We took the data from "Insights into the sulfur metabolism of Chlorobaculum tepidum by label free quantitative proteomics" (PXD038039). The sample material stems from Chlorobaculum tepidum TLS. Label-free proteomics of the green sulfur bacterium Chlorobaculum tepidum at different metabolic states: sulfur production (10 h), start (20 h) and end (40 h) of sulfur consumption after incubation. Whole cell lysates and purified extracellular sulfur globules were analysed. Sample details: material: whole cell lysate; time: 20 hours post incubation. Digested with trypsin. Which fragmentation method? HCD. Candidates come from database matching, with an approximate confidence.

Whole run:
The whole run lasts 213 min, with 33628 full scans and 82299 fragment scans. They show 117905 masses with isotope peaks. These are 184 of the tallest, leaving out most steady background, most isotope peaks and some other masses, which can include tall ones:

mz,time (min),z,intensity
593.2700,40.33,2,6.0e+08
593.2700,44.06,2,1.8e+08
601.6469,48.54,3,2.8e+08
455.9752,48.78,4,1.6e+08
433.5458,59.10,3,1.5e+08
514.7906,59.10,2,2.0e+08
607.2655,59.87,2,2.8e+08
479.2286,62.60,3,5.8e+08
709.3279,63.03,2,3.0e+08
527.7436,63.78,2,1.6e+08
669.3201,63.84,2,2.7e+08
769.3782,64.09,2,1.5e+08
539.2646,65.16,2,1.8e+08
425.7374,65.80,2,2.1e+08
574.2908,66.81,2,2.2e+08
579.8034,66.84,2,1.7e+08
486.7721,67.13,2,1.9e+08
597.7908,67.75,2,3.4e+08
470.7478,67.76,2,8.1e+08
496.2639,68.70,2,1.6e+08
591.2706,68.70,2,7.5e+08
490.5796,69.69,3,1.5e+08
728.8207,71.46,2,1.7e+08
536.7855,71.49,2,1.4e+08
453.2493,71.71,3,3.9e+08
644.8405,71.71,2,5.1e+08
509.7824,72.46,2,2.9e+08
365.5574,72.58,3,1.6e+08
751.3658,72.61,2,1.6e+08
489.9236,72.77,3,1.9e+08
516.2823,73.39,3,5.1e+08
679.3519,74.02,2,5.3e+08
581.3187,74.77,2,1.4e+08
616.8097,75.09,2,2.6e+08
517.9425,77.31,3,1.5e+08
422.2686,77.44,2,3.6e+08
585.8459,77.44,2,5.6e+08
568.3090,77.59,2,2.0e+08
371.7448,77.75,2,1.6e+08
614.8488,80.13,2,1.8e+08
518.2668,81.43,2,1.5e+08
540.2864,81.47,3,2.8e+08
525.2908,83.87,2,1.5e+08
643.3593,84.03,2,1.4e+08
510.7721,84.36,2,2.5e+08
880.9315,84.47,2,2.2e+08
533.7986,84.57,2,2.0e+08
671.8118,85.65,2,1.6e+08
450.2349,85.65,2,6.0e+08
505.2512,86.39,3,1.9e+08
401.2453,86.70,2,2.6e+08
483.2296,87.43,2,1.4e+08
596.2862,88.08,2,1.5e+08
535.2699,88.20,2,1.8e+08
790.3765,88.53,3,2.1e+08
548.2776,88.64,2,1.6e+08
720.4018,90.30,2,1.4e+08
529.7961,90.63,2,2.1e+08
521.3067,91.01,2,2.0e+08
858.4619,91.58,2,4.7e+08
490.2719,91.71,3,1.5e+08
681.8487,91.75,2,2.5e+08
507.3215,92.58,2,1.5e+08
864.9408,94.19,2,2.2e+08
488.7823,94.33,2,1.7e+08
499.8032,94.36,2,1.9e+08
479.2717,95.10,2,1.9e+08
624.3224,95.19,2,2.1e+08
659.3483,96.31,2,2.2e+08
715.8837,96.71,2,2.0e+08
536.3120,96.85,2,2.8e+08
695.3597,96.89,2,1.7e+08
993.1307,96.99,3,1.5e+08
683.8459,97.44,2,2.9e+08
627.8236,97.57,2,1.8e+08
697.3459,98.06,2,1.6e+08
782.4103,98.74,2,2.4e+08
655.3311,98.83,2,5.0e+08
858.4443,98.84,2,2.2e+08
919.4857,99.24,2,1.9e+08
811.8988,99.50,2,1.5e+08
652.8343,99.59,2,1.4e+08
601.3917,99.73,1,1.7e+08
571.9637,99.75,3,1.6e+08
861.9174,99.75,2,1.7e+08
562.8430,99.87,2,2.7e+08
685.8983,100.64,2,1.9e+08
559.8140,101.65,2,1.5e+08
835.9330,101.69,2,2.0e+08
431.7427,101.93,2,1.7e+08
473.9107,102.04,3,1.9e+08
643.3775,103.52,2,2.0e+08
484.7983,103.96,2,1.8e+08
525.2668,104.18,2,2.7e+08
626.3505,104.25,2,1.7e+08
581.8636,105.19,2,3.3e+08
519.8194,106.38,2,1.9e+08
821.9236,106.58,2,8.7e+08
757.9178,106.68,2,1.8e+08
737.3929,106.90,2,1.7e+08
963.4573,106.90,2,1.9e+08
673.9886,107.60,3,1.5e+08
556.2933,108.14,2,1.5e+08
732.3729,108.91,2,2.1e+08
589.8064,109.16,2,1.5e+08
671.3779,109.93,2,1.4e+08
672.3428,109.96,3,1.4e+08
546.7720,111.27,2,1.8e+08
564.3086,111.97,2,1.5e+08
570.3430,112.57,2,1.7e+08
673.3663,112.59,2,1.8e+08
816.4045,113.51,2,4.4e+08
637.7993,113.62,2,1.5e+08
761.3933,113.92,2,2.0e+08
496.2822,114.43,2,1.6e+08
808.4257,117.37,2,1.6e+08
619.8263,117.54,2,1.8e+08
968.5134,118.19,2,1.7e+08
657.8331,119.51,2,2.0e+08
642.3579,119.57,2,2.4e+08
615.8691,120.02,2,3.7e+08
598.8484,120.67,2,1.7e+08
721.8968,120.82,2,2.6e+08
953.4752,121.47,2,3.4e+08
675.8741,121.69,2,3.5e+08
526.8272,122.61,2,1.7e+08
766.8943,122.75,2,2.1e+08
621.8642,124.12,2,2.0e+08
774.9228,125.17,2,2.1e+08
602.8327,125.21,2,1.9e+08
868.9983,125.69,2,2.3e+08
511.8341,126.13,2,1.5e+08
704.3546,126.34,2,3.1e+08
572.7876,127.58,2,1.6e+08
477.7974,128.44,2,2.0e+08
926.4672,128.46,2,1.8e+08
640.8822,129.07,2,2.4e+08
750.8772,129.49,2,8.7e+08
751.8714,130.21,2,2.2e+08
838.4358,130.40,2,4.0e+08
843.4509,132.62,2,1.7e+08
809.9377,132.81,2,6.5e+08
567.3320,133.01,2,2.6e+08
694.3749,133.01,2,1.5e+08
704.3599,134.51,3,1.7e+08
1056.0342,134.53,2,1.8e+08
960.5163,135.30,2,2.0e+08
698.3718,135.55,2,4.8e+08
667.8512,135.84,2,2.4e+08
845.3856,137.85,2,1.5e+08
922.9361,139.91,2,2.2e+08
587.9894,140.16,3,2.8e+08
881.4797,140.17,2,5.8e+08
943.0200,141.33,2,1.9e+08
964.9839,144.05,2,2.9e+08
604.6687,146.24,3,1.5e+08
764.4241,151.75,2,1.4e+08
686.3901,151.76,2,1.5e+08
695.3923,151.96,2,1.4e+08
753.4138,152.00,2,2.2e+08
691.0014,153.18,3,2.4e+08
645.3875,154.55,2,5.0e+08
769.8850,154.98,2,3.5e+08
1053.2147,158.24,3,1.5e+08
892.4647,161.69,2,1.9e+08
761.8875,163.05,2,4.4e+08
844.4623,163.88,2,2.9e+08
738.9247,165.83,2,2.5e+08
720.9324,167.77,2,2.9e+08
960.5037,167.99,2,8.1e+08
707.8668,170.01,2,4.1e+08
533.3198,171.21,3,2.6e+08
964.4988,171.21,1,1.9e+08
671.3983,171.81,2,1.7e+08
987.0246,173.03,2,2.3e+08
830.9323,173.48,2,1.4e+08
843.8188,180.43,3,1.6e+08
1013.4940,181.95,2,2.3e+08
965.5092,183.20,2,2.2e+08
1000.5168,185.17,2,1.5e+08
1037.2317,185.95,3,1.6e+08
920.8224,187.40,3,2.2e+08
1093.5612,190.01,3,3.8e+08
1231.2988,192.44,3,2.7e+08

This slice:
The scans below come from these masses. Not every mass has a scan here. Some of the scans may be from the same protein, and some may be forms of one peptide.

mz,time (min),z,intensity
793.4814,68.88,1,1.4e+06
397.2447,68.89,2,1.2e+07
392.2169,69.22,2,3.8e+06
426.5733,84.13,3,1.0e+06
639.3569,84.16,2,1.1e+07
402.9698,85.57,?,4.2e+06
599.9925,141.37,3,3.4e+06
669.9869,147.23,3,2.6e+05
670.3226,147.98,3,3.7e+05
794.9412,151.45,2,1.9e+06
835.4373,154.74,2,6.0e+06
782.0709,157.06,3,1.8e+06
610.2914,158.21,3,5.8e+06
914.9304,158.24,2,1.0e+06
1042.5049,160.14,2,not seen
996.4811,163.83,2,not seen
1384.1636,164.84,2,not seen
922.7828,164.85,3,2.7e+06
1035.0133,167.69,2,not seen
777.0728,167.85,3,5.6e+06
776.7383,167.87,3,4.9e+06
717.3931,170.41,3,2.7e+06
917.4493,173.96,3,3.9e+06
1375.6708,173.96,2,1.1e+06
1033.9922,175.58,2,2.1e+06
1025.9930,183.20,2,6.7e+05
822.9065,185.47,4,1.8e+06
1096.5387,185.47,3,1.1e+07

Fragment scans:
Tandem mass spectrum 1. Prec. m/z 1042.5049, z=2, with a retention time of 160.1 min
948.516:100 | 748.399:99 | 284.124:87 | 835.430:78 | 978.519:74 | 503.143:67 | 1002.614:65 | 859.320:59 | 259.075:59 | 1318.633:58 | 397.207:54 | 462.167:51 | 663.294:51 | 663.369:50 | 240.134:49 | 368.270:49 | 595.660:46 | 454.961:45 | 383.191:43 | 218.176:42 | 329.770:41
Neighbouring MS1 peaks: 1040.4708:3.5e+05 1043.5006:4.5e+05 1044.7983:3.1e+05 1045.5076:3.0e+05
Labelled peaks: 748.399 y6; 835.430 y7; 948.516 y8; 259.075 b2-NH3; 503.143 b4-NH3; 859.320 b7-NH3
Possible identities:
1) QM[Oxidation]EDINEFILSPEVTFR	tentative, 60%

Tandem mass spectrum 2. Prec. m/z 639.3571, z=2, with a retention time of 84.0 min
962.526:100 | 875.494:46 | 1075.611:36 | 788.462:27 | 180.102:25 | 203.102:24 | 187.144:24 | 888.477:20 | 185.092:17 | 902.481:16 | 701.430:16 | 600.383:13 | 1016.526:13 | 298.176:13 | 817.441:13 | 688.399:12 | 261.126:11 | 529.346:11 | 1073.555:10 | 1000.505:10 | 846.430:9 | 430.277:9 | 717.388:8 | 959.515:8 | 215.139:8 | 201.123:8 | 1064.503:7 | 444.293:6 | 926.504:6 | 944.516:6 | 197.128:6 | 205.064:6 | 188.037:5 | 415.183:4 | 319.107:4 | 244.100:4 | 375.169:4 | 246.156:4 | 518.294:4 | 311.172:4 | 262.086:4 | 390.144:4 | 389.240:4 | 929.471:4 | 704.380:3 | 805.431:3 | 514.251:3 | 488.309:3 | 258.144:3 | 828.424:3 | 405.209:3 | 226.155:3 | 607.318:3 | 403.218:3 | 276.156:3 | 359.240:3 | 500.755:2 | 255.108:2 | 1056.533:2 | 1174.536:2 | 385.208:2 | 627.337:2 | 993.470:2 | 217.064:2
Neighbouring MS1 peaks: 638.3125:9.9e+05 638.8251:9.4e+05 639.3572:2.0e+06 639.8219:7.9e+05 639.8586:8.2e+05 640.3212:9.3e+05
Labelled peaks: 246.156 y2; 359.240 y3; 430.277 y4; 529.346 y5; 600.383 y6; 701.430 y7; 788.462 y8; 875.494 y9; 962.526 y10; 1075.611 y11; 203.102 b2; 403.218 b4; 944.516 y10-H2O; 185.092 b2-H2O; 298.176 b3-H2O; 385.208 b4-H2O; 201.123 int. IS
Possible identities:
1) TTISSSTAVALAR	firm, 99%
Further peaks fit a co-eluting peptide: TIAM[Oxidation]EGTDGLVR, 2+, precursor 639.82. Ions: 215.139 b2; 444.293 y4; 717.388 y7; 846.430 y8; 993.470 y9; 1064.503 y10

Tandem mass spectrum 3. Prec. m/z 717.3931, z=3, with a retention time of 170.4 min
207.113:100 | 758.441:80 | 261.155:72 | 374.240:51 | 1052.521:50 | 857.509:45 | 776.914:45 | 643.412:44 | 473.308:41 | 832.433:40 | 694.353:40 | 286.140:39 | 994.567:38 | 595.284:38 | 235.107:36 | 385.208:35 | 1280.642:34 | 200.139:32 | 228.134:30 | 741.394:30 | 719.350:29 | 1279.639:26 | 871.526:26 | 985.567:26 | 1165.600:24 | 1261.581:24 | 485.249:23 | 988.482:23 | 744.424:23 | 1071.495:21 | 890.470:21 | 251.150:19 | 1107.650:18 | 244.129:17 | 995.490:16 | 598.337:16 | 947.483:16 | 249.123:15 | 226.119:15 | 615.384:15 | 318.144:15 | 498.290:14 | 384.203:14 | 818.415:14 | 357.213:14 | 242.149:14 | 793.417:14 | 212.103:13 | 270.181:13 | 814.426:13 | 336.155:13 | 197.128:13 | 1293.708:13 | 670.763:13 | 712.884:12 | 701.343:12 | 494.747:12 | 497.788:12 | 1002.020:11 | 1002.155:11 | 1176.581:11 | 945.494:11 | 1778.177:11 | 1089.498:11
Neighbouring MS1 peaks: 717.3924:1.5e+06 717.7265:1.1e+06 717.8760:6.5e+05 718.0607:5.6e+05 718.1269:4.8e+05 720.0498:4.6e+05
Labelled peaks: 261.155 y2; 374.240 y3; 473.308 y4; 643.412 y6; 758.441 y7; 871.526 y8; 985.567 y9; 235.107 b2; 336.155 b3; 719.350 b6; 832.433 b7; 995.490 b8; 1052.521 b9; 1165.600 b10; 1279.639 b11; 244.129 y2-NH3; 357.213 y3-NH3; 318.144 b3-H2O; 701.343 b6-H2O; 814.426 b7-H2O; 207.113 a2; 200.139 int. IN-CO; 228.134 int. IN; 249.123 int. TF; 251.150 int. HL; 270.181 int. GIV; 286.140 int. IDG; 384.203 int. FVH; 385.208 int. DGIV; 485.249 int. TFVH; 1280.642 b11 13C
Possible identities:
1) AYTFVHLYGINIDGIVINK	firm, 99%
Further peaks fit a co-eluting peptide: VKTDEETGQTLIAGMGELHLEILVDR, 4+, precursor 717.63. Ions: 615.384 y5; 744.424 y6; 857.509 y7; 994.567 y8; 1089.498 b10; 1107.650 y9; 1293.708 y11

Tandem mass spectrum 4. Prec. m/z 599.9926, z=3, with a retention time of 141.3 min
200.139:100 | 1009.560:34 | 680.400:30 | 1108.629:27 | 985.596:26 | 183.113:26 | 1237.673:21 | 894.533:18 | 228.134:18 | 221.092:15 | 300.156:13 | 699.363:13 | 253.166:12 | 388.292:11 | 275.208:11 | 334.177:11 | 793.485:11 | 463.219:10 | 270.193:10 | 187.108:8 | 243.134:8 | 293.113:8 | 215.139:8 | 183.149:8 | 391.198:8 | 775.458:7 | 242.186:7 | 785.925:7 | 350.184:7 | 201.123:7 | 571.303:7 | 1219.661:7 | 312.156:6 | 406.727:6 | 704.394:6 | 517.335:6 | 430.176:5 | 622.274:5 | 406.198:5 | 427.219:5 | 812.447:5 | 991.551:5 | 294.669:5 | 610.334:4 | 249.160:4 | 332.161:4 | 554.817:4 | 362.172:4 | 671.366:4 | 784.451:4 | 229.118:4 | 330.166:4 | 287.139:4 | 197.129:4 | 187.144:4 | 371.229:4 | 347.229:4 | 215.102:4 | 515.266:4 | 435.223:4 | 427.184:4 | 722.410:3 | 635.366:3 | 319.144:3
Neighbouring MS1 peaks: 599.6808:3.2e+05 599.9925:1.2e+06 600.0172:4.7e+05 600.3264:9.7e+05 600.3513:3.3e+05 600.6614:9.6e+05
Labelled peaks: 275.208 y2; 388.292 y3; 517.335 y4; 680.400 y5; 793.485 y6; 894.533 y7; 1009.560 y8; 1108.629 y9; 554.817 y9^2+; 1237.673 y10; 704.394 y12^2+; 785.925 y13^2+; 228.134 b2; 391.198 b3; 991.551 y8-H2O; 1219.661 y10-H2O; 610.334 y10-H2O^2+; 200.139 a2; 187.108 int. VD-CO; 187.144 int. TI-CO; 197.129 int. TI-H2O; 201.123 int. EV-CO; 215.102 int. VD; 215.139 int. TI; 221.092 int. YG; 229.118 int. EV; 242.186 int. LK; 243.134 int. LE; 293.113 int. YE; 300.156 int. GLE; 312.156 int. DTI-H2O; 330.166 int. DTI; 334.177 int. LYG; 371.229 int. ELK; 406.198 int. IYE; 463.219 int. YGLE
Possible identities:
1) NLYGLEVDTIYELKK	firm, 99%
Further peaks fit a co-eluting peptide: LRPGM[Oxidation]QIPLSELVTVK, 3+, precursor 599.68. Ions: 270.193 b2; 347.229 y3; 571.303 b5; 699.363 b6; 775.458 y7; 812.447 b7; 985.596 y9

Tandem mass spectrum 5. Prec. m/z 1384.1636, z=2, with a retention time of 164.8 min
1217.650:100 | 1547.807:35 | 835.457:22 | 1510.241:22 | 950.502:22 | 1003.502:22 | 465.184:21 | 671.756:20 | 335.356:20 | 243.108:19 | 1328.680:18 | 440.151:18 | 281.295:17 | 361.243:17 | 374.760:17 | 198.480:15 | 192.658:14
Labelled peaks: 835.457 y7; 950.502 y8; 1217.650 y11; 1547.807 y14; 243.108 b2; 1328.680 y12-NH3
Possible identities:
1) NQGIDSGM[Oxidation]ASELTTQPGLDEIFALSR via the M+1 peak	tentative, 60%

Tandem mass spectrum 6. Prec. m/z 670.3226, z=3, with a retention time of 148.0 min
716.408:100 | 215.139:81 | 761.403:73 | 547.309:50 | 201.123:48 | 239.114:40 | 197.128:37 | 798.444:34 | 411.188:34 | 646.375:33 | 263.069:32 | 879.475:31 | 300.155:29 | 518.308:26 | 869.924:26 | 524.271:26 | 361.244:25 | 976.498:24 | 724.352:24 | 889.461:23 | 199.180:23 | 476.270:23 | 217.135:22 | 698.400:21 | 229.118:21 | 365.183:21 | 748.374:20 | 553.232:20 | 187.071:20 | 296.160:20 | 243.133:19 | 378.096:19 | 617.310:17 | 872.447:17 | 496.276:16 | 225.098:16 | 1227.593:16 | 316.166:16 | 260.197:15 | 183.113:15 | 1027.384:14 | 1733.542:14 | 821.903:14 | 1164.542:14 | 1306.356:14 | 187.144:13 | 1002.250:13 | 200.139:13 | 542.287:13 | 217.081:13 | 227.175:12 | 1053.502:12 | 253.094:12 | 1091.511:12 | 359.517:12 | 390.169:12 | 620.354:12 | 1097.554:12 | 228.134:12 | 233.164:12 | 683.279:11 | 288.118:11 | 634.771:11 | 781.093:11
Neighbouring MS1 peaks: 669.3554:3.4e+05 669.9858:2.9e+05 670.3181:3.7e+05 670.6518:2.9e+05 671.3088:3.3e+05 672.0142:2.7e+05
Labelled peaks: 518.308 y4; 716.408 y6; 879.475 y7; 553.232 b4; 698.400 y6-H2O
Possible identities:
1) YLM[Oxidation]EIDNSFYPTPVFR via the M+1 peak	good, 90%

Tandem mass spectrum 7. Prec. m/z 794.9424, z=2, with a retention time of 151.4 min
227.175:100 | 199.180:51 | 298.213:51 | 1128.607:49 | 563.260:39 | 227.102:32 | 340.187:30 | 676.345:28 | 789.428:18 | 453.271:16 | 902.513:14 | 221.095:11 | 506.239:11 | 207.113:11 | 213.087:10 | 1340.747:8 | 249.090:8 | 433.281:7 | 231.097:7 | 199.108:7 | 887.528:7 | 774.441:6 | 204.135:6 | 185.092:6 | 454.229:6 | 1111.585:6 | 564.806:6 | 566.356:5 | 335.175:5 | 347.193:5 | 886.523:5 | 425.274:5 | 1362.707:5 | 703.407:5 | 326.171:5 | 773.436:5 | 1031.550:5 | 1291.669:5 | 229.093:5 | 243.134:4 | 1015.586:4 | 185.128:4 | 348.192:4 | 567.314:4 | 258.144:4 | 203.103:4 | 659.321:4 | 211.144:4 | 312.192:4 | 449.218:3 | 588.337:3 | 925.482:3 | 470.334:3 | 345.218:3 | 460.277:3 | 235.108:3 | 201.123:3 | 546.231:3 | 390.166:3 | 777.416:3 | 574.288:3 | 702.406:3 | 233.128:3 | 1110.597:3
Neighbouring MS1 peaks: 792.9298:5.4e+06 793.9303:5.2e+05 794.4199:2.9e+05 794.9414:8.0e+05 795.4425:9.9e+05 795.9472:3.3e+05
Labelled peaks: 204.135 y2; 335.175 y3; 449.218 y4; 506.239 y5; 563.260 y6; 676.345 y7; 789.428 y8; 902.513 y9; 1031.550 y10; 1128.607 y11; 564.806 y11^2+; 1291.669 y12; 1362.707 y13; 227.175 b2; 298.213 b3; 546.231 y6-NH3; 659.321 y7-NH3; 1110.597 y11-H2O; 1111.585 y11-NH3; 199.180 a2; 185.128 int. LA; 199.108 int. PE-CO; 207.113 int. AY-CO; 227.102 int. PE; 229.093 int. GGN; 235.108 int. AY; 243.134 int. EI; 340.187 int. PEI; 348.192 int. LAY; 390.166 int. YPE; 453.271 int. PEII; 566.356 int. PEIII
Possible identities:
1) LLAYPEIIIGGNMGK	firm, 99%

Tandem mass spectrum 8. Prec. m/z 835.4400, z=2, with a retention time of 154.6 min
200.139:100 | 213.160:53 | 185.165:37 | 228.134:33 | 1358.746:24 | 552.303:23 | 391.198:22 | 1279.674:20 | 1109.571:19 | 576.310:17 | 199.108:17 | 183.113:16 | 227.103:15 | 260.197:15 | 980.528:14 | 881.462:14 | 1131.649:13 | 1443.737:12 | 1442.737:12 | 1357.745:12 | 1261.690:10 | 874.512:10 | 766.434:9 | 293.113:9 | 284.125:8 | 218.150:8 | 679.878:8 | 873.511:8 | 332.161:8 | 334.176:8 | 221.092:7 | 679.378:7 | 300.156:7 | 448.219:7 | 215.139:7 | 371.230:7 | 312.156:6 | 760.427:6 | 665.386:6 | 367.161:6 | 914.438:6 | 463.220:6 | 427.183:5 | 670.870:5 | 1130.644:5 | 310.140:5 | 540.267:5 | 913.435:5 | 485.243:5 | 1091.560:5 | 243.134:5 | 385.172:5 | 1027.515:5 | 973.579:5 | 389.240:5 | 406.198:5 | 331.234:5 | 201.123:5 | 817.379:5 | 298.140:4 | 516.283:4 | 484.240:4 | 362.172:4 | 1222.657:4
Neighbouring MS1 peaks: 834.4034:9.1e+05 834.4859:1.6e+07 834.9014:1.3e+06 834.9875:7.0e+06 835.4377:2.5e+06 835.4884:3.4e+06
Relative to scan 4, this peptide measures about 128.09 Da lighter. The peaks in common include that scan's b2 and b3. Shifted by that mass: scan 4's y3 to 260.197 (y2 here), y4 to 389.240 (y3 here), y5 to 552.303 (y4 here), y6 to 665.386 (y5 here), y7 to 766.434 (y6 here).
Labelled peaks: 260.197 y2; 389.240 y3; 552.303 y4; 665.386 y5; 766.434 y6; 881.462 y7; 980.528 y8; 1109.571 y9; 1222.657 y10; 1279.674 y11; 1442.737 y12; 228.134 b2; 391.198 b3; 448.219 b4; 371.230 y3-H2O; 1091.560 y9-H2O; 200.139 a2; 215.139 int. TI; 221.092 int. YG; 243.134 int. LE; 293.113 int. YE; 300.156 int. GLE; 334.176 int. LYG; 406.198 int. IYE; 463.220 int. YGLE; 1443.737 y12 13C
Possible identities:
1) NLYGLEVDTIYELK	firm, 99%

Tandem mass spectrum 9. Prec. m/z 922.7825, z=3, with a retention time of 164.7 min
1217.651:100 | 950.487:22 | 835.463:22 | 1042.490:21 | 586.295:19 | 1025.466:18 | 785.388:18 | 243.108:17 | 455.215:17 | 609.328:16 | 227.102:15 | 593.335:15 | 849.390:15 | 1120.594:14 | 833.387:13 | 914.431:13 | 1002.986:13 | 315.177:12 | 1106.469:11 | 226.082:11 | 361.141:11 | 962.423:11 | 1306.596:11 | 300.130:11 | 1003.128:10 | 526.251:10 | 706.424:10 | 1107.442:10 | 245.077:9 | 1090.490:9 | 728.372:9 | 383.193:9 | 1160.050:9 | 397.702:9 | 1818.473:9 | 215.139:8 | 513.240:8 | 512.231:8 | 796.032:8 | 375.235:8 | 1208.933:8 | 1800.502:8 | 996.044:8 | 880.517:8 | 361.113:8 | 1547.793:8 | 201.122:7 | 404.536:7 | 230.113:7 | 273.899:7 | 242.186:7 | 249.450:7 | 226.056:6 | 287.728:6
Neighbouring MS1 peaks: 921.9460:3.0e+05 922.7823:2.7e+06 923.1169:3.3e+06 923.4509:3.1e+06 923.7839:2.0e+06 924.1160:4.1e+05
Labelled peaks: 375.235 y3; 593.335 y5; 706.424 y6; 835.463 y7; 950.487 y8; 1120.594 y10; 1217.651 y11; 609.328 y11^2+; 1547.793 y14; 243.108 b2; 300.130 b3; 226.082 b2-NH3; 383.193 int. PGLD; 512.231 int. PGLDE
Possible identities:
1) NQGIDSGM[Oxidation]ASELTTQPGLDEIFALSR	good, 90%

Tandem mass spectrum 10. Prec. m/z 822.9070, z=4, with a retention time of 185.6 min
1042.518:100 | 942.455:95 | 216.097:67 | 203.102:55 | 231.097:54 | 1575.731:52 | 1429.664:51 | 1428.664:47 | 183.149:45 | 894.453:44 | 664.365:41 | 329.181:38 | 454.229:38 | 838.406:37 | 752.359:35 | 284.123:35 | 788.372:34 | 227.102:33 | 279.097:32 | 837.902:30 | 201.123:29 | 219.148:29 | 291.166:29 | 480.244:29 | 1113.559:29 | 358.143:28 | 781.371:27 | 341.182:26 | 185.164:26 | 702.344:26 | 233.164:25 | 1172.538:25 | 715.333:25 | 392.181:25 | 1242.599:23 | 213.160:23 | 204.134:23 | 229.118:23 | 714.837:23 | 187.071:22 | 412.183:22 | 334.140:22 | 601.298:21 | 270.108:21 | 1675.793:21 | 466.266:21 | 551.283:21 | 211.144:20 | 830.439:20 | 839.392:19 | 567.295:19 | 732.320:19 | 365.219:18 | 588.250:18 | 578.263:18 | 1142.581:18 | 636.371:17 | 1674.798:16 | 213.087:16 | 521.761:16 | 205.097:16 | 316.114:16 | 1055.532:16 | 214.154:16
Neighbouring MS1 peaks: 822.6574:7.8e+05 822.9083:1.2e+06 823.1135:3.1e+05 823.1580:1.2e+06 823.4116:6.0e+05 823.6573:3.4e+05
Labelled peaks: 204.134 y2; 291.166 y3; 454.229 y4; 601.298 y5; 702.344 y6; 830.439 y7; 1042.518 y9; 521.761 y9^2+; 1113.559 y10; 1242.599 y11; 1428.664 y13; 714.837 y13^2+; 1575.731 y14; 788.372 y14^2+; 1674.798 y15; 837.902 y15^2+; 231.097 b2; 781.371 b8; 894.453 b9; 1172.538 b11; 213.087 b2-H2O; 480.244 b5-H2O; 203.102 a2; 183.149 int. PI-CO; 185.164 int. IV-CO; 187.071 int. DA; 201.123 int. IS; 205.097 int. FG; 211.144 int. PI; 213.160 int. IV; 216.097 int. SQ; 227.102 int. EP; 229.118 int. DI; 270.108 int. GPD; 279.097 int. YD; 284.123 int. PDA; 316.114 int. GEE; 329.181 int. ISQ; 334.140 int. FGE; 341.182 int. PDK; 365.219 int. PIGP; 392.181 int. LYD; 412.183 int. TFY; 551.283 int. PIGPDA; 752.359 int. PDKTFY; 715.333 y13^2+ 13C; 838.406 y15^2+ 13C; 1429.664 y13 13C; 1675.793 y15 13C
Possible identities:
1) TEPIGPDALYDISQIVFGEEAPDKTFYSGK via the M+1 peak	firm, 99%

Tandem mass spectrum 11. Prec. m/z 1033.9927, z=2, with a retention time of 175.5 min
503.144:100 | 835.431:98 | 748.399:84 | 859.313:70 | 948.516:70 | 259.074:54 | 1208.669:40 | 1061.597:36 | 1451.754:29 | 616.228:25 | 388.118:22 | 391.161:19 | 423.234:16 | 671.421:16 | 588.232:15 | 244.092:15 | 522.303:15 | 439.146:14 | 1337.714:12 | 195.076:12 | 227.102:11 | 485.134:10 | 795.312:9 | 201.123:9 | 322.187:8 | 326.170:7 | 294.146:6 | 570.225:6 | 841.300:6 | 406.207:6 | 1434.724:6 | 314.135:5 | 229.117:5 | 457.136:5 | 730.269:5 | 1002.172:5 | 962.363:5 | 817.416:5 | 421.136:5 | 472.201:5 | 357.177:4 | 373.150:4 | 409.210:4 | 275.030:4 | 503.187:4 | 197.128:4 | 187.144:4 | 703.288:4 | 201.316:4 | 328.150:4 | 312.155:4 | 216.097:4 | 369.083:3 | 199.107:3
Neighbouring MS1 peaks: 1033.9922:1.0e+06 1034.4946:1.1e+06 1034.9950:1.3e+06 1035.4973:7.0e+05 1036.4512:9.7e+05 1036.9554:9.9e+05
Labelled peaks: 322.187 y2; 423.234 y3; 522.303 y4; 748.399 y6; 835.431 y7; 948.516 y8; 1061.597 y9; 1208.669 y10; 1337.714 y11; 1451.754 y12; 259.074 b2; 388.118 b3; 503.144 b4; 616.228 b5; 730.269 b6; 859.313 b7; 406.207 y3-NH3; 817.416 y7-H2O; 1434.724 y12-NH3; 195.076 b2-CH4SO; 439.146 b4-CH4SO; 485.134 b4-H2O; 795.312 b7-CH4SO; 841.300 b7-H2O; 588.232 a5; 199.107 int. PE-CO; 201.123 int. LS; 216.097 int. NE-CO; 227.102 int. PE; 229.117 int. DI; 244.092 int. NE; 314.135 int. SPE; 326.170 int. PEV; 357.177 int. INE; 373.150 int. NEF-H2O; 391.161 int. NEF; 472.201 int. EDIN
Possible identities:
1) [Gln->pyro-Glu]-QM[Oxidation]EDINEFILSPEVTFR	firm, 99%

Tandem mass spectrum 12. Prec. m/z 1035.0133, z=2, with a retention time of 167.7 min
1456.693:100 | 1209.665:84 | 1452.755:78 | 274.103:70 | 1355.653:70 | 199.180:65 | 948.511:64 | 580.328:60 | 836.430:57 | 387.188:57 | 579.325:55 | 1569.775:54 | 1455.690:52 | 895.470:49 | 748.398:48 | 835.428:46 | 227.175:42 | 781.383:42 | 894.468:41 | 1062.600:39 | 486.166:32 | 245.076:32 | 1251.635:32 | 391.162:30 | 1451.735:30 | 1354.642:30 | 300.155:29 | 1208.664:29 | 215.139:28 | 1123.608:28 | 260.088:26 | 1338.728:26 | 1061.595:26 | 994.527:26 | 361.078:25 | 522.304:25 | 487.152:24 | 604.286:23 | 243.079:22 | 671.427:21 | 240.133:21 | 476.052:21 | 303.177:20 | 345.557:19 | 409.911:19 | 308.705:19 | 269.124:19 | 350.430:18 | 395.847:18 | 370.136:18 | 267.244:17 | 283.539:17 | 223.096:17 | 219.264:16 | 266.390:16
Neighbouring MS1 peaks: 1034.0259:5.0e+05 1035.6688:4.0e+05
Labelled peaks: 522.304 y4; 748.398 y6; 835.428 y7; 948.511 y8; 1061.595 y9; 1208.664 y10; 1451.735 y12; 243.079 b2-NH3; 486.166 b4-H2O; 487.152 b4-NH3; 836.430 y7 13C; 1062.600 y9 13C; 1209.665 y10 13C
Possible identities:
1) QMEDINEFILSPEVTFR via the M+1 peak	good, 85%

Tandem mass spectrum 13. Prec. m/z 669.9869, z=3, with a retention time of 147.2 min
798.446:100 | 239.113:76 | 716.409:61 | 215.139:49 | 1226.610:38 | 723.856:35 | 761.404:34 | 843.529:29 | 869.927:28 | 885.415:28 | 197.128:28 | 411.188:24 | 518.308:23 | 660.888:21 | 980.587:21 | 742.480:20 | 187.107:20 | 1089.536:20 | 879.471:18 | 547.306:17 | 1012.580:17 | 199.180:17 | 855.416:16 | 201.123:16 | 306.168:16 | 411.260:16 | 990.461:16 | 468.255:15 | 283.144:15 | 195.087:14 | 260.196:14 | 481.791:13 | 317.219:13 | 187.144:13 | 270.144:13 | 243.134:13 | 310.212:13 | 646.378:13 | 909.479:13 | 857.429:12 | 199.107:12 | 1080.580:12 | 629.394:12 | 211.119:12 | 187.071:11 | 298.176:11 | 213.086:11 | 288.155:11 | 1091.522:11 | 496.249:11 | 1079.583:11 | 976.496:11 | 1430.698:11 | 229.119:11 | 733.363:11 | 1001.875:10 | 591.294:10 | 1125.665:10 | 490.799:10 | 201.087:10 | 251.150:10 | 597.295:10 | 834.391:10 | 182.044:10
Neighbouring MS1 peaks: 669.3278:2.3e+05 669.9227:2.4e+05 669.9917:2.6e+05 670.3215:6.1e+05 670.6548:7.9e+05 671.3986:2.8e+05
Labelled peaks: 518.308 y4; 716.409 y6; 879.471 y7
Possible identities:
1) YLM[Oxidation]EIDNSFYPTPVFR	tentative, 60%

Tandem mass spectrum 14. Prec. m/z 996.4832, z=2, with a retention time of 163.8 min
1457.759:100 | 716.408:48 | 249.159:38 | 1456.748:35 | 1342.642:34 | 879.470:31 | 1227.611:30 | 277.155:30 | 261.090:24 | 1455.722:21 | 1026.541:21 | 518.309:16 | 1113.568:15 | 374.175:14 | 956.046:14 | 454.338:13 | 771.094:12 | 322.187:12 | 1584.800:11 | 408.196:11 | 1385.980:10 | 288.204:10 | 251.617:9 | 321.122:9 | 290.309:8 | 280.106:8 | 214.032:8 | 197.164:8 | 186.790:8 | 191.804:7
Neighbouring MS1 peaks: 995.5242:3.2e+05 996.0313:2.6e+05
Labelled peaks: 322.187 y2; 518.309 y4; 716.408 y6; 879.470 y7; 1026.541 y8; 1113.568 y9; 1227.611 y10; 1342.642 y11; 1455.722 y12; 277.155 b2; 408.196 b3; 249.159 a2; 261.090 int. ME; 374.175 int. LME
Possible identities:
1) YLMEIDNSFYPTPVFR	firm, 99%

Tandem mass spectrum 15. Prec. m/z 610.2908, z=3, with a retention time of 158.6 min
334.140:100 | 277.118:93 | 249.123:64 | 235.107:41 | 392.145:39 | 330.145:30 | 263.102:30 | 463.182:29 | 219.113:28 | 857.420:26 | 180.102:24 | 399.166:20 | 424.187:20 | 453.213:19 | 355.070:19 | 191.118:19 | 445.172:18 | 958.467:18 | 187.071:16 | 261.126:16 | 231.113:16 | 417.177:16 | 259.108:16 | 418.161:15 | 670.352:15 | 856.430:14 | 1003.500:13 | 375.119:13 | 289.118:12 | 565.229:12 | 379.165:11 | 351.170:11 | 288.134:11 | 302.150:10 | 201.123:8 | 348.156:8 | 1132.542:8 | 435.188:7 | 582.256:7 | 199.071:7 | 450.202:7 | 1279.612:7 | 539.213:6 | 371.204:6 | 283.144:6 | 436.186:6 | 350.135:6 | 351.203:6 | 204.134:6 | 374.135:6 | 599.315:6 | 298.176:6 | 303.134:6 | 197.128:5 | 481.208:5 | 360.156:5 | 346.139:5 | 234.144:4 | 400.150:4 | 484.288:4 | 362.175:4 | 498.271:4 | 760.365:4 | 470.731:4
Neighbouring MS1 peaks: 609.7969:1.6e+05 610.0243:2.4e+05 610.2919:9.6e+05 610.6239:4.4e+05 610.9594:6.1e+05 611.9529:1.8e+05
Labelled peaks: 234.144 y2; 371.204 y3; 484.288 y4; 599.315 y5; 670.352 y6; 856.430 y7; 1003.500 y8; 1132.542 y9; 1279.612 y10; 201.123 b2
Possible identities:
1) TVGEYFEFWADLHSK	good, 90%
Further peaks fit a co-eluting peptide: IM[Oxidation]TPFDFFGK, 2+, precursor 609.80. Ions: 204.134 y2; 261.126 b2; 351.203 y3; 362.175 b3; 498.271 y4; 760.365 y6; 857.420 y7; 958.467 y8

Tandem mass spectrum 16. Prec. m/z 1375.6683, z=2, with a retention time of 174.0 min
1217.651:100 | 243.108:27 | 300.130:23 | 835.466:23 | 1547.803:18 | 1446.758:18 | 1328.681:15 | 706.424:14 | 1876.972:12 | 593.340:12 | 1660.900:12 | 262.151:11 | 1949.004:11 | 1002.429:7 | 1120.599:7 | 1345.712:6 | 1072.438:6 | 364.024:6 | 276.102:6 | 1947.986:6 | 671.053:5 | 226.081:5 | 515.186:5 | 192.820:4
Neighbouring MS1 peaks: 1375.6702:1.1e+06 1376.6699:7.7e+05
Relative to scan 9, the neutral mass is about 16.00 Da lighter. Shared peaks include scan 9's b2, b3, y5, y6, y7, y10, y11 and y14.
Labelled peaks: 262.151 y2; 593.340 y5; 706.424 y6; 835.466 y7; 1120.599 y10; 1217.651 y11; 1345.712 y12; 1446.758 y13; 1547.803 y14; 1660.900 y15; 1876.972 y17; 1947.986 y18; 243.108 b2; 300.130 b3; 1328.681 y12-NH3; 226.081 b2-NH3; 1072.438 b11-H2O; 276.102 int. SGM; 1949.004 y18 13C
Possible identities:
1) NQGIDSGMASELTTQPGLDEIFALSR	firm, 99%

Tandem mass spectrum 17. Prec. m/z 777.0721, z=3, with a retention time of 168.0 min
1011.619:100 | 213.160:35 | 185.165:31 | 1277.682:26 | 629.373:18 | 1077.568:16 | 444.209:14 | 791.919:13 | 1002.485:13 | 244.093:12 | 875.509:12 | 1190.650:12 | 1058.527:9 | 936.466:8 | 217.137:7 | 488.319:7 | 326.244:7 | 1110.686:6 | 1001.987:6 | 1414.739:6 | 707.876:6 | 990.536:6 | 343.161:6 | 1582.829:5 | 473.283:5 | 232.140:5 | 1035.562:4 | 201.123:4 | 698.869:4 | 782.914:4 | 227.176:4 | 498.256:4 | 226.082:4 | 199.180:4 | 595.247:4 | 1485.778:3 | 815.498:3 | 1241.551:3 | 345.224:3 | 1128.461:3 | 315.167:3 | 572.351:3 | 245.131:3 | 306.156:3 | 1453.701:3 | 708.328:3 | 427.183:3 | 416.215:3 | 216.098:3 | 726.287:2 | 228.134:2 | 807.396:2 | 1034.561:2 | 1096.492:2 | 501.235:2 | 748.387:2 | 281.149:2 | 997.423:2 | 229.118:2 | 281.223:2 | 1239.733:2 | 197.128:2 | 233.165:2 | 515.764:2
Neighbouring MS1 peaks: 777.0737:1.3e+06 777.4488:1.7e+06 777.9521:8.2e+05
Labelled peaks: 232.140 y2; 345.224 y3; 473.283 y4; 572.351 y5; 629.373 y6; 875.509 y8; 990.536 y9; 1077.568 y10; 1190.650 y11; 1277.682 y12; 1414.739 y13; 707.876 y13^2+; 1485.778 y14; 1582.829 y15; 791.919 y15^2+; 936.466 y18^2+; 1001.987 y19^2+; 1058.527 y20^2+; 213.160 b2; 326.244 b3; 1453.701 b14; 698.869 y13-H2O^2+; 782.914 y15-H2O^2+; 185.165 a2; 199.180 int. LI-CO; 201.123 int. SL; 217.137 int. IM-CO; 227.176 int. LI; 228.134 int. VQ; 245.131 int. IM; 306.156 int. PAH; 1002.485 y19^2+ 13C
Possible identities:
1) VLIMSSDPAHSLSDVFGVQIGR via the M+1 peak	firm, 99%

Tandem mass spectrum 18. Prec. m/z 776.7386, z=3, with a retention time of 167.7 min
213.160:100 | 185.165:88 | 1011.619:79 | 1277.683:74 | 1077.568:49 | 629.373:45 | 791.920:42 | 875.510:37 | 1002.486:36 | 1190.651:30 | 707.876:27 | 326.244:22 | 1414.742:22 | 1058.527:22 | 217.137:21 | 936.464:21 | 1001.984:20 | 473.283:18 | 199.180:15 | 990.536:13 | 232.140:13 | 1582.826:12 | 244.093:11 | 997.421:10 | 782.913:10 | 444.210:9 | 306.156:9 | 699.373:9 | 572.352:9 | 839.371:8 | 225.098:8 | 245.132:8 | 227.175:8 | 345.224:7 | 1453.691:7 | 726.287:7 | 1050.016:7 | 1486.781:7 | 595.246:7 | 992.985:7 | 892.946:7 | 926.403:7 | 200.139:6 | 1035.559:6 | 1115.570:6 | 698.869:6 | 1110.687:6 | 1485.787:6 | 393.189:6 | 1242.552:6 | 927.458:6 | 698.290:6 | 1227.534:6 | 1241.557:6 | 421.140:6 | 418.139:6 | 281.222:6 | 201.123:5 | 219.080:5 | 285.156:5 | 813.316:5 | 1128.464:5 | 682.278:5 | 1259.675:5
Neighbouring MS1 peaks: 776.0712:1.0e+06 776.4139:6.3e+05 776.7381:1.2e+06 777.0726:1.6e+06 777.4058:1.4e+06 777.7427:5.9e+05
Labelled peaks: 232.140 y2; 345.224 y3; 473.283 y4; 572.352 y5; 629.373 y6; 875.510 y8; 990.536 y9; 1077.568 y10; 1190.651 y11; 1277.683 y12; 1414.742 y13; 707.876 y13^2+; 1485.787 y14; 1582.826 y15; 791.920 y15^2+; 892.946 y17^2+; 936.464 y18^2+; 1001.984 y19^2+; 1058.527 y20^2+; 213.160 b2; 326.244 b3; 1453.691 b14; 1259.675 y12-H2O; 698.869 y13-H2O^2+; 782.913 y15-H2O^2+; 927.458 y18-H2O^2+; 992.985 y19-H2O^2+; 1050.016 y20-NH3^2+; 185.165 a2; 199.180 int. LI-CO; 201.123 int. SL; 217.137 int. IM-CO; 219.080 int. MS; 225.098 int. HS; 227.175 int. LI; 245.132 int. IM; 285.156 int. GVQ; 306.156 int. PAH; 393.189 int. PAHS; 421.140 int. MSSD; 699.373 y13-H2O^2+ 13C; 1002.486 y19^2+ 13C; 1486.781 y14 13C
Possible identities:
1) VLIMSSDPAHSLSDVFGVQIGR	firm, 99%

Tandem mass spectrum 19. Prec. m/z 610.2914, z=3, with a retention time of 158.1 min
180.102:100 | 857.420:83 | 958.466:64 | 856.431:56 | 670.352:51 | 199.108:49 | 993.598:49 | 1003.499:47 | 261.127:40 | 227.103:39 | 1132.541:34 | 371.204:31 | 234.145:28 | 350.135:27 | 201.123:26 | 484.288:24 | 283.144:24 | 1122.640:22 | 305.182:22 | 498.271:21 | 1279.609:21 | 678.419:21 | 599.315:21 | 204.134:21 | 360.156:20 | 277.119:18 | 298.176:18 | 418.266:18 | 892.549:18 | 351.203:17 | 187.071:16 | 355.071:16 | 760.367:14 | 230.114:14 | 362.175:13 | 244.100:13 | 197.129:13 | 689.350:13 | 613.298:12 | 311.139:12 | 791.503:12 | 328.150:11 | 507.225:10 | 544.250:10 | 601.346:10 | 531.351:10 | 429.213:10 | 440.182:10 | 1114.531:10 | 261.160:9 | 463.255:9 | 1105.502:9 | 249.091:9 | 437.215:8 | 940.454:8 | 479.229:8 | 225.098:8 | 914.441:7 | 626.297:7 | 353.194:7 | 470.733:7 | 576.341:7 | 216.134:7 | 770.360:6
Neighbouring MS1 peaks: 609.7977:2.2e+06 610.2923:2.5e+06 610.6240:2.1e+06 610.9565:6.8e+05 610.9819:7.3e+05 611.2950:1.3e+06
Same precursor as scan 15. Shared peaks include that scan's y3, y4, y5, y6, y7, y8, y9 and y10.
Labelled peaks: 234.145 y2; 371.204 y3; 484.288 y4; 599.315 y5; 670.352 y6; 856.431 y7; 1003.499 y8; 1132.541 y9; 1279.609 y10; 201.123 b2; 216.134 y2-H2O; 353.194 y3-H2O; 1114.531 y9-H2O; 350.135 int. GEY; 437.215 int. ADLH; 440.182 int. EYF
Possible identities:
1) TVGEYFEFWADLHSK	firm, 99%
Further peaks fit a co-eluting peptide: IM[Oxidation]TPFDFFGK, 2+, precursor 609.80. Ions: 204.134 y2; 261.127 b2; 351.203 y3; 362.175 b3; 498.271 y4; 613.298 y5; 760.367 y6; 857.420 y7; 958.466 y8; 1105.502 y9

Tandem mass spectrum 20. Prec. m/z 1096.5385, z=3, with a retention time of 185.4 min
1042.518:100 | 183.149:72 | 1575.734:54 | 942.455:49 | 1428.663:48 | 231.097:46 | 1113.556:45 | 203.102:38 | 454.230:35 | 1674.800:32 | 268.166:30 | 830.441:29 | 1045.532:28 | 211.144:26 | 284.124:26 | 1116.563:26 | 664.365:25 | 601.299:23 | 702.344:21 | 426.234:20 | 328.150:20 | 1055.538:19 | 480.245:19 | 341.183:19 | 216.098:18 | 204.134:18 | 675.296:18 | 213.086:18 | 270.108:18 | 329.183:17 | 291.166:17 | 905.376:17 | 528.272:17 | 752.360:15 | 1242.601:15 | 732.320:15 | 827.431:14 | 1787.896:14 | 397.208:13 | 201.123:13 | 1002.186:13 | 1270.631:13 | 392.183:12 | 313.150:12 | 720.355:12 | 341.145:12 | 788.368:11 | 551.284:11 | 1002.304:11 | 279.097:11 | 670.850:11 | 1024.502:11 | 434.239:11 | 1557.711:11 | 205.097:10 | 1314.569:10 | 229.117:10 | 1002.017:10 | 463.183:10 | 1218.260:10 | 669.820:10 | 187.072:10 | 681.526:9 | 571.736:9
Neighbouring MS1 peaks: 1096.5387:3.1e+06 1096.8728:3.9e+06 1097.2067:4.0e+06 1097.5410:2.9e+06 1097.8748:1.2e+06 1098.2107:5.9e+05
Labelled peaks: 204.134 y2; 291.166 y3; 454.230 y4; 601.299 y5; 702.344 y6; 830.441 y7; 1042.518 y9; 1113.556 y10; 1242.601 y11; 1428.663 y13; 1575.734 y14; 788.368 y14^2+; 1674.800 y15; 1787.896 y16; 231.097 b2; 328.150 b3; 1024.502 y9-H2O; 1557.711 y14-H2O; 213.086 b2-H2O; 480.245 b5-H2O; 203.102 a2; 183.149 int. PI-CO; 187.072 int. DA; 201.123 int. IS; 205.097 int. FG; 211.144 int. PI; 216.098 int. SQ; 229.117 int. DI; 268.166 int. PIG; 270.108 int. GPD; 279.097 int. YD; 284.124 int. PDA; 329.183 int. ISQ; 341.145 int. GPDA; 341.183 int. PDK; 392.183 int. LYD; 397.208 int. EPIG; 463.183 int. FGEE; 551.284 int. PIGPDA; 675.296 int. PDALYD; 752.360 int. PDKTFY
Possible identities:
1) TEPIGPDALYDISQIVFGEEAPDKTFYSGK	firm, 99%

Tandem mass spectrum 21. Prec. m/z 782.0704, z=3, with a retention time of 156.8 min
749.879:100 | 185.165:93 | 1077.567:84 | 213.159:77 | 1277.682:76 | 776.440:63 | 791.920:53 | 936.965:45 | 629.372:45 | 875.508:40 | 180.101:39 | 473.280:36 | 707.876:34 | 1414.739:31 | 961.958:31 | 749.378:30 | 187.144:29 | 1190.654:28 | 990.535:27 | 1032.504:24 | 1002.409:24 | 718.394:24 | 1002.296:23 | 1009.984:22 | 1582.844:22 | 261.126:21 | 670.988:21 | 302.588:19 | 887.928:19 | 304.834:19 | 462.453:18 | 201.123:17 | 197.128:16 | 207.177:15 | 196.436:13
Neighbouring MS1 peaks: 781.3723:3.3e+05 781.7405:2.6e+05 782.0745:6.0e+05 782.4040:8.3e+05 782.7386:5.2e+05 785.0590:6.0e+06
Relative to scan 18, the neutral mass is about 16.00 Da heavier. The peaks in common include scan 18's y9, y10, y11, y12, y13, y13^2+, y15 and y15^2+. Moved by the same mass, divided by the ion's charge: that scan's y19^2+ to 1009.984.
Labelled peaks: 629.372 y6; 776.440 y7; 875.508 y8; 990.535 y9; 1077.567 y10; 1190.654 y11; 1277.682 y12; 1414.739 y13; 707.876 y13^2+; 1582.844 y15; 791.920 y15^2+; 1009.984 y19^2+; 213.159 b2; 473.280 b4; 185.165 a2; 201.123 int. SL; 261.126 int. IM[Oxidation]
Possible identities:
1) VLIM[Oxidation]SSDPAHSLSDVFGVQIGR	firm, 99%

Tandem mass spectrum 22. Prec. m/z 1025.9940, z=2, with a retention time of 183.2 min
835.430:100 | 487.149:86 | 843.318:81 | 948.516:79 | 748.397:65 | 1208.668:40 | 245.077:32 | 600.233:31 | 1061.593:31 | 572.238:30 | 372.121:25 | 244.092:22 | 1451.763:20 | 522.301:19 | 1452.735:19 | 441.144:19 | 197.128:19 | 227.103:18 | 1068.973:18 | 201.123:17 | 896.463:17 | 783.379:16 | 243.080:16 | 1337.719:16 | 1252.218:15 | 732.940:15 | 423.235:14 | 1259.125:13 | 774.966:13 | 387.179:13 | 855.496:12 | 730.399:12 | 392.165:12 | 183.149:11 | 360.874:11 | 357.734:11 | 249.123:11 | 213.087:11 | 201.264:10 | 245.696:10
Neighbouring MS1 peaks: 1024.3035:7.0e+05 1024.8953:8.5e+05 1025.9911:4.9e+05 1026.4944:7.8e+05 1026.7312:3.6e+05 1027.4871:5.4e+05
Against scan 11, this peptide measures about 16.00 Da lighter. Recurring here: scan 11's y4, y6, y7, y8, y9, y10, y11 and y12. Shifted by that mass: scan 11's b2 to 243.080, b3 to 372.121, b4 to 487.149, b5 to 600.233, b7 to 843.318.
Labelled peaks: 423.235 y3; 522.301 y4; 748.397 y6; 835.430 y7; 948.516 y8; 1061.593 y9; 1208.668 y10; 1337.719 y11; 1451.763 y12; 243.080 b2; 372.121 b3; 487.149 b4; 600.233 b5; 843.318 b7; 572.238 a5; 201.123 int. LS; 227.103 int. PE; 244.092 int. NE; 245.077 int. ED; 249.123 int. TF
Possible identities:
1) [Gln->pyro-Glu]-QMEDINEFILSPEVTFR	firm, 99%

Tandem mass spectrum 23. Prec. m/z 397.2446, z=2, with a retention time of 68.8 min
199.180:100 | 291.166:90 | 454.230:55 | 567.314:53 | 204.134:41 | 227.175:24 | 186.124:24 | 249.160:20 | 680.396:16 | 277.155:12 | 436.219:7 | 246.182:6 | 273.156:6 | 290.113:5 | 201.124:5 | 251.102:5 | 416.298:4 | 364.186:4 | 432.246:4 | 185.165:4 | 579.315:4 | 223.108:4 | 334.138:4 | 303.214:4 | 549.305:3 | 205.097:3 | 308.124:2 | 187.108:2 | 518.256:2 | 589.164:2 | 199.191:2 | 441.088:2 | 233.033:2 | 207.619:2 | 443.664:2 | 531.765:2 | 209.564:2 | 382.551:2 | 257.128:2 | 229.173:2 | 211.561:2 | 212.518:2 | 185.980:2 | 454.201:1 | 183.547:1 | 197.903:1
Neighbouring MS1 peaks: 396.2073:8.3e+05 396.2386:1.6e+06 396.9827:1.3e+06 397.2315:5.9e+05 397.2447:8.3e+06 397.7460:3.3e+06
Labelled peaks: 204.134 y2; 291.166 y3; 454.230 y4; 567.314 y5; 680.396 y6; 227.175 b2; 186.124 y2-H2O; 187.108 y2-NH3; 273.156 y3-H2O; 436.219 y4-H2O; 549.305 y5-H2O; 199.180 a2; 223.108 int. YS-CO; 249.160 int. IY-CO; 251.102 int. YS; 277.155 int. IY; 290.113 int. YSG-H2O; 308.124 int. YSG; 364.186 int. IYS
Possible identities:
1) IIIYSGK	firm, 99%

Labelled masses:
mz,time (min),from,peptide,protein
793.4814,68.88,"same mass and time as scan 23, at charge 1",IIIYSGK,arsenite-transporting ATPase (Q8KFH8)
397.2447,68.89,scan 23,IIIYSGK,arsenite-transporting ATPase (Q8KFH8)
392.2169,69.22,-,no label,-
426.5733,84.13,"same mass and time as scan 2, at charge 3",TTISSSTAVALAR,arsenite-transporting ATPase (Q8KFH8)
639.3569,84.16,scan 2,TTISSSTAVALAR,arsenite-transporting ATPase (Q8KFH8)
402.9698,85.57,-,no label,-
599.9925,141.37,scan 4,NLYGLEVDTIYELKK,arsenite-transporting ATPase (Q8KFH8)
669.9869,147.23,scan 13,YLM[Oxidation]EIDNSFYPTPVFR (uncertain),"arsenite-transporting ATPase (Q8KFH8), if the peptide is right"
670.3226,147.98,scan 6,YLM[Oxidation]EIDNSFYPTPVFR via the M+1 peak,arsenite-transporting ATPase (Q8KFH8)
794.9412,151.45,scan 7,LLAYPEIIIGGNMGK,arsenite-transporting ATPase (Q8KFH8)
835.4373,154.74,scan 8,NLYGLEVDTIYELK,arsenite-transporting ATPase (Q8KFH8)
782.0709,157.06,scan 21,VLIM[Oxidation]SSDPAHSLSDVFGVQIGR,arsenite-transporting ATPase (Q8KFH8)
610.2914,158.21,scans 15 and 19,TVGEYFEFWADLHSK,arsenite-transporting ATPase (Q8KFH8)
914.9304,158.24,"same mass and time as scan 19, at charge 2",TVGEYFEFWADLHSK,arsenite-transporting ATPase (Q8KFH8)
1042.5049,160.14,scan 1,QM[Oxidation]EDINEFILSPEVTFR (uncertain),"arsenite-transporting ATPase (Q8KFH8), if the peptide is right"
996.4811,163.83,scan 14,YLMEIDNSFYPTPVFR,arsenite-transporting ATPase (Q8KFH8)
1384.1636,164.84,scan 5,NQGIDSGM[Oxidation]ASELTTQPGLDEIFALSR via the M+1 peak (uncertain),"arsenite-transporting ATPase (Q8KFH8), if the peptide is right"
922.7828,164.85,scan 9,NQGIDSGM[Oxidation]ASELTTQPGLDEIFALSR,arsenite-transporting ATPase (Q8KFH8)
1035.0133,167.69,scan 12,QMEDINEFILSPEVTFR via the M+1 peak,arsenite-transporting ATPase (Q8KFH8)
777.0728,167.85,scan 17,VLIMSSDPAHSLSDVFGVQIGR via the M+1 peak,arsenite-transporting ATPase (Q8KFH8)
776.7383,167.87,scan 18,VLIMSSDPAHSLSDVFGVQIGR,arsenite-transporting ATPase (Q8KFH8)
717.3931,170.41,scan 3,AYTFVHLYGINIDGIVINK,arsenite-transporting ATPase (Q8KFH8)
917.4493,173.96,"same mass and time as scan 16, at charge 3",NQGIDSGMASELTTQPGLDEIFALSR,arsenite-transporting ATPase (Q8KFH8)
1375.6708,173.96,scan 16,NQGIDSGMASELTTQPGLDEIFALSR,arsenite-transporting ATPase (Q8KFH8)
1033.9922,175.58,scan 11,[Gln->pyro-Glu]-QM[Oxidation]EDINEFILSPEVTFR,arsenite-transporting ATPase (Q8KFH8)
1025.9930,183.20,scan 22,[Gln->pyro-Glu]-QMEDINEFILSPEVTFR,arsenite-transporting ATPase (Q8KFH8)
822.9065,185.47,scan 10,TEPIGPDALYDISQIVFGEEAPDKTFYSGK via the M+1 peak,arsenite-transporting ATPase (Q8KFH8)
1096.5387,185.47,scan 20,TEPIGPDALYDISQIVFGEEAPDKTFYSGK,arsenite-transporting ATPase (Q8KFH8)

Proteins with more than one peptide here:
- Scans 2, 3, 4, 6, 7, 8, 9, 10, 11, 12, 14, 15, 16, 17, 18, 19, 20, 21, 22 and 23: 12 peptides of arsenite-transporting ATPase (CT0348, Q8KFH8). These scans cover residues 18-24, 30-42, 47-68, 77-91, 106-131, 157-171, 207-223, 239-257, 264-294 and 300-329 of its 436 residues. Scans 1, 5 and 13 may belong here too.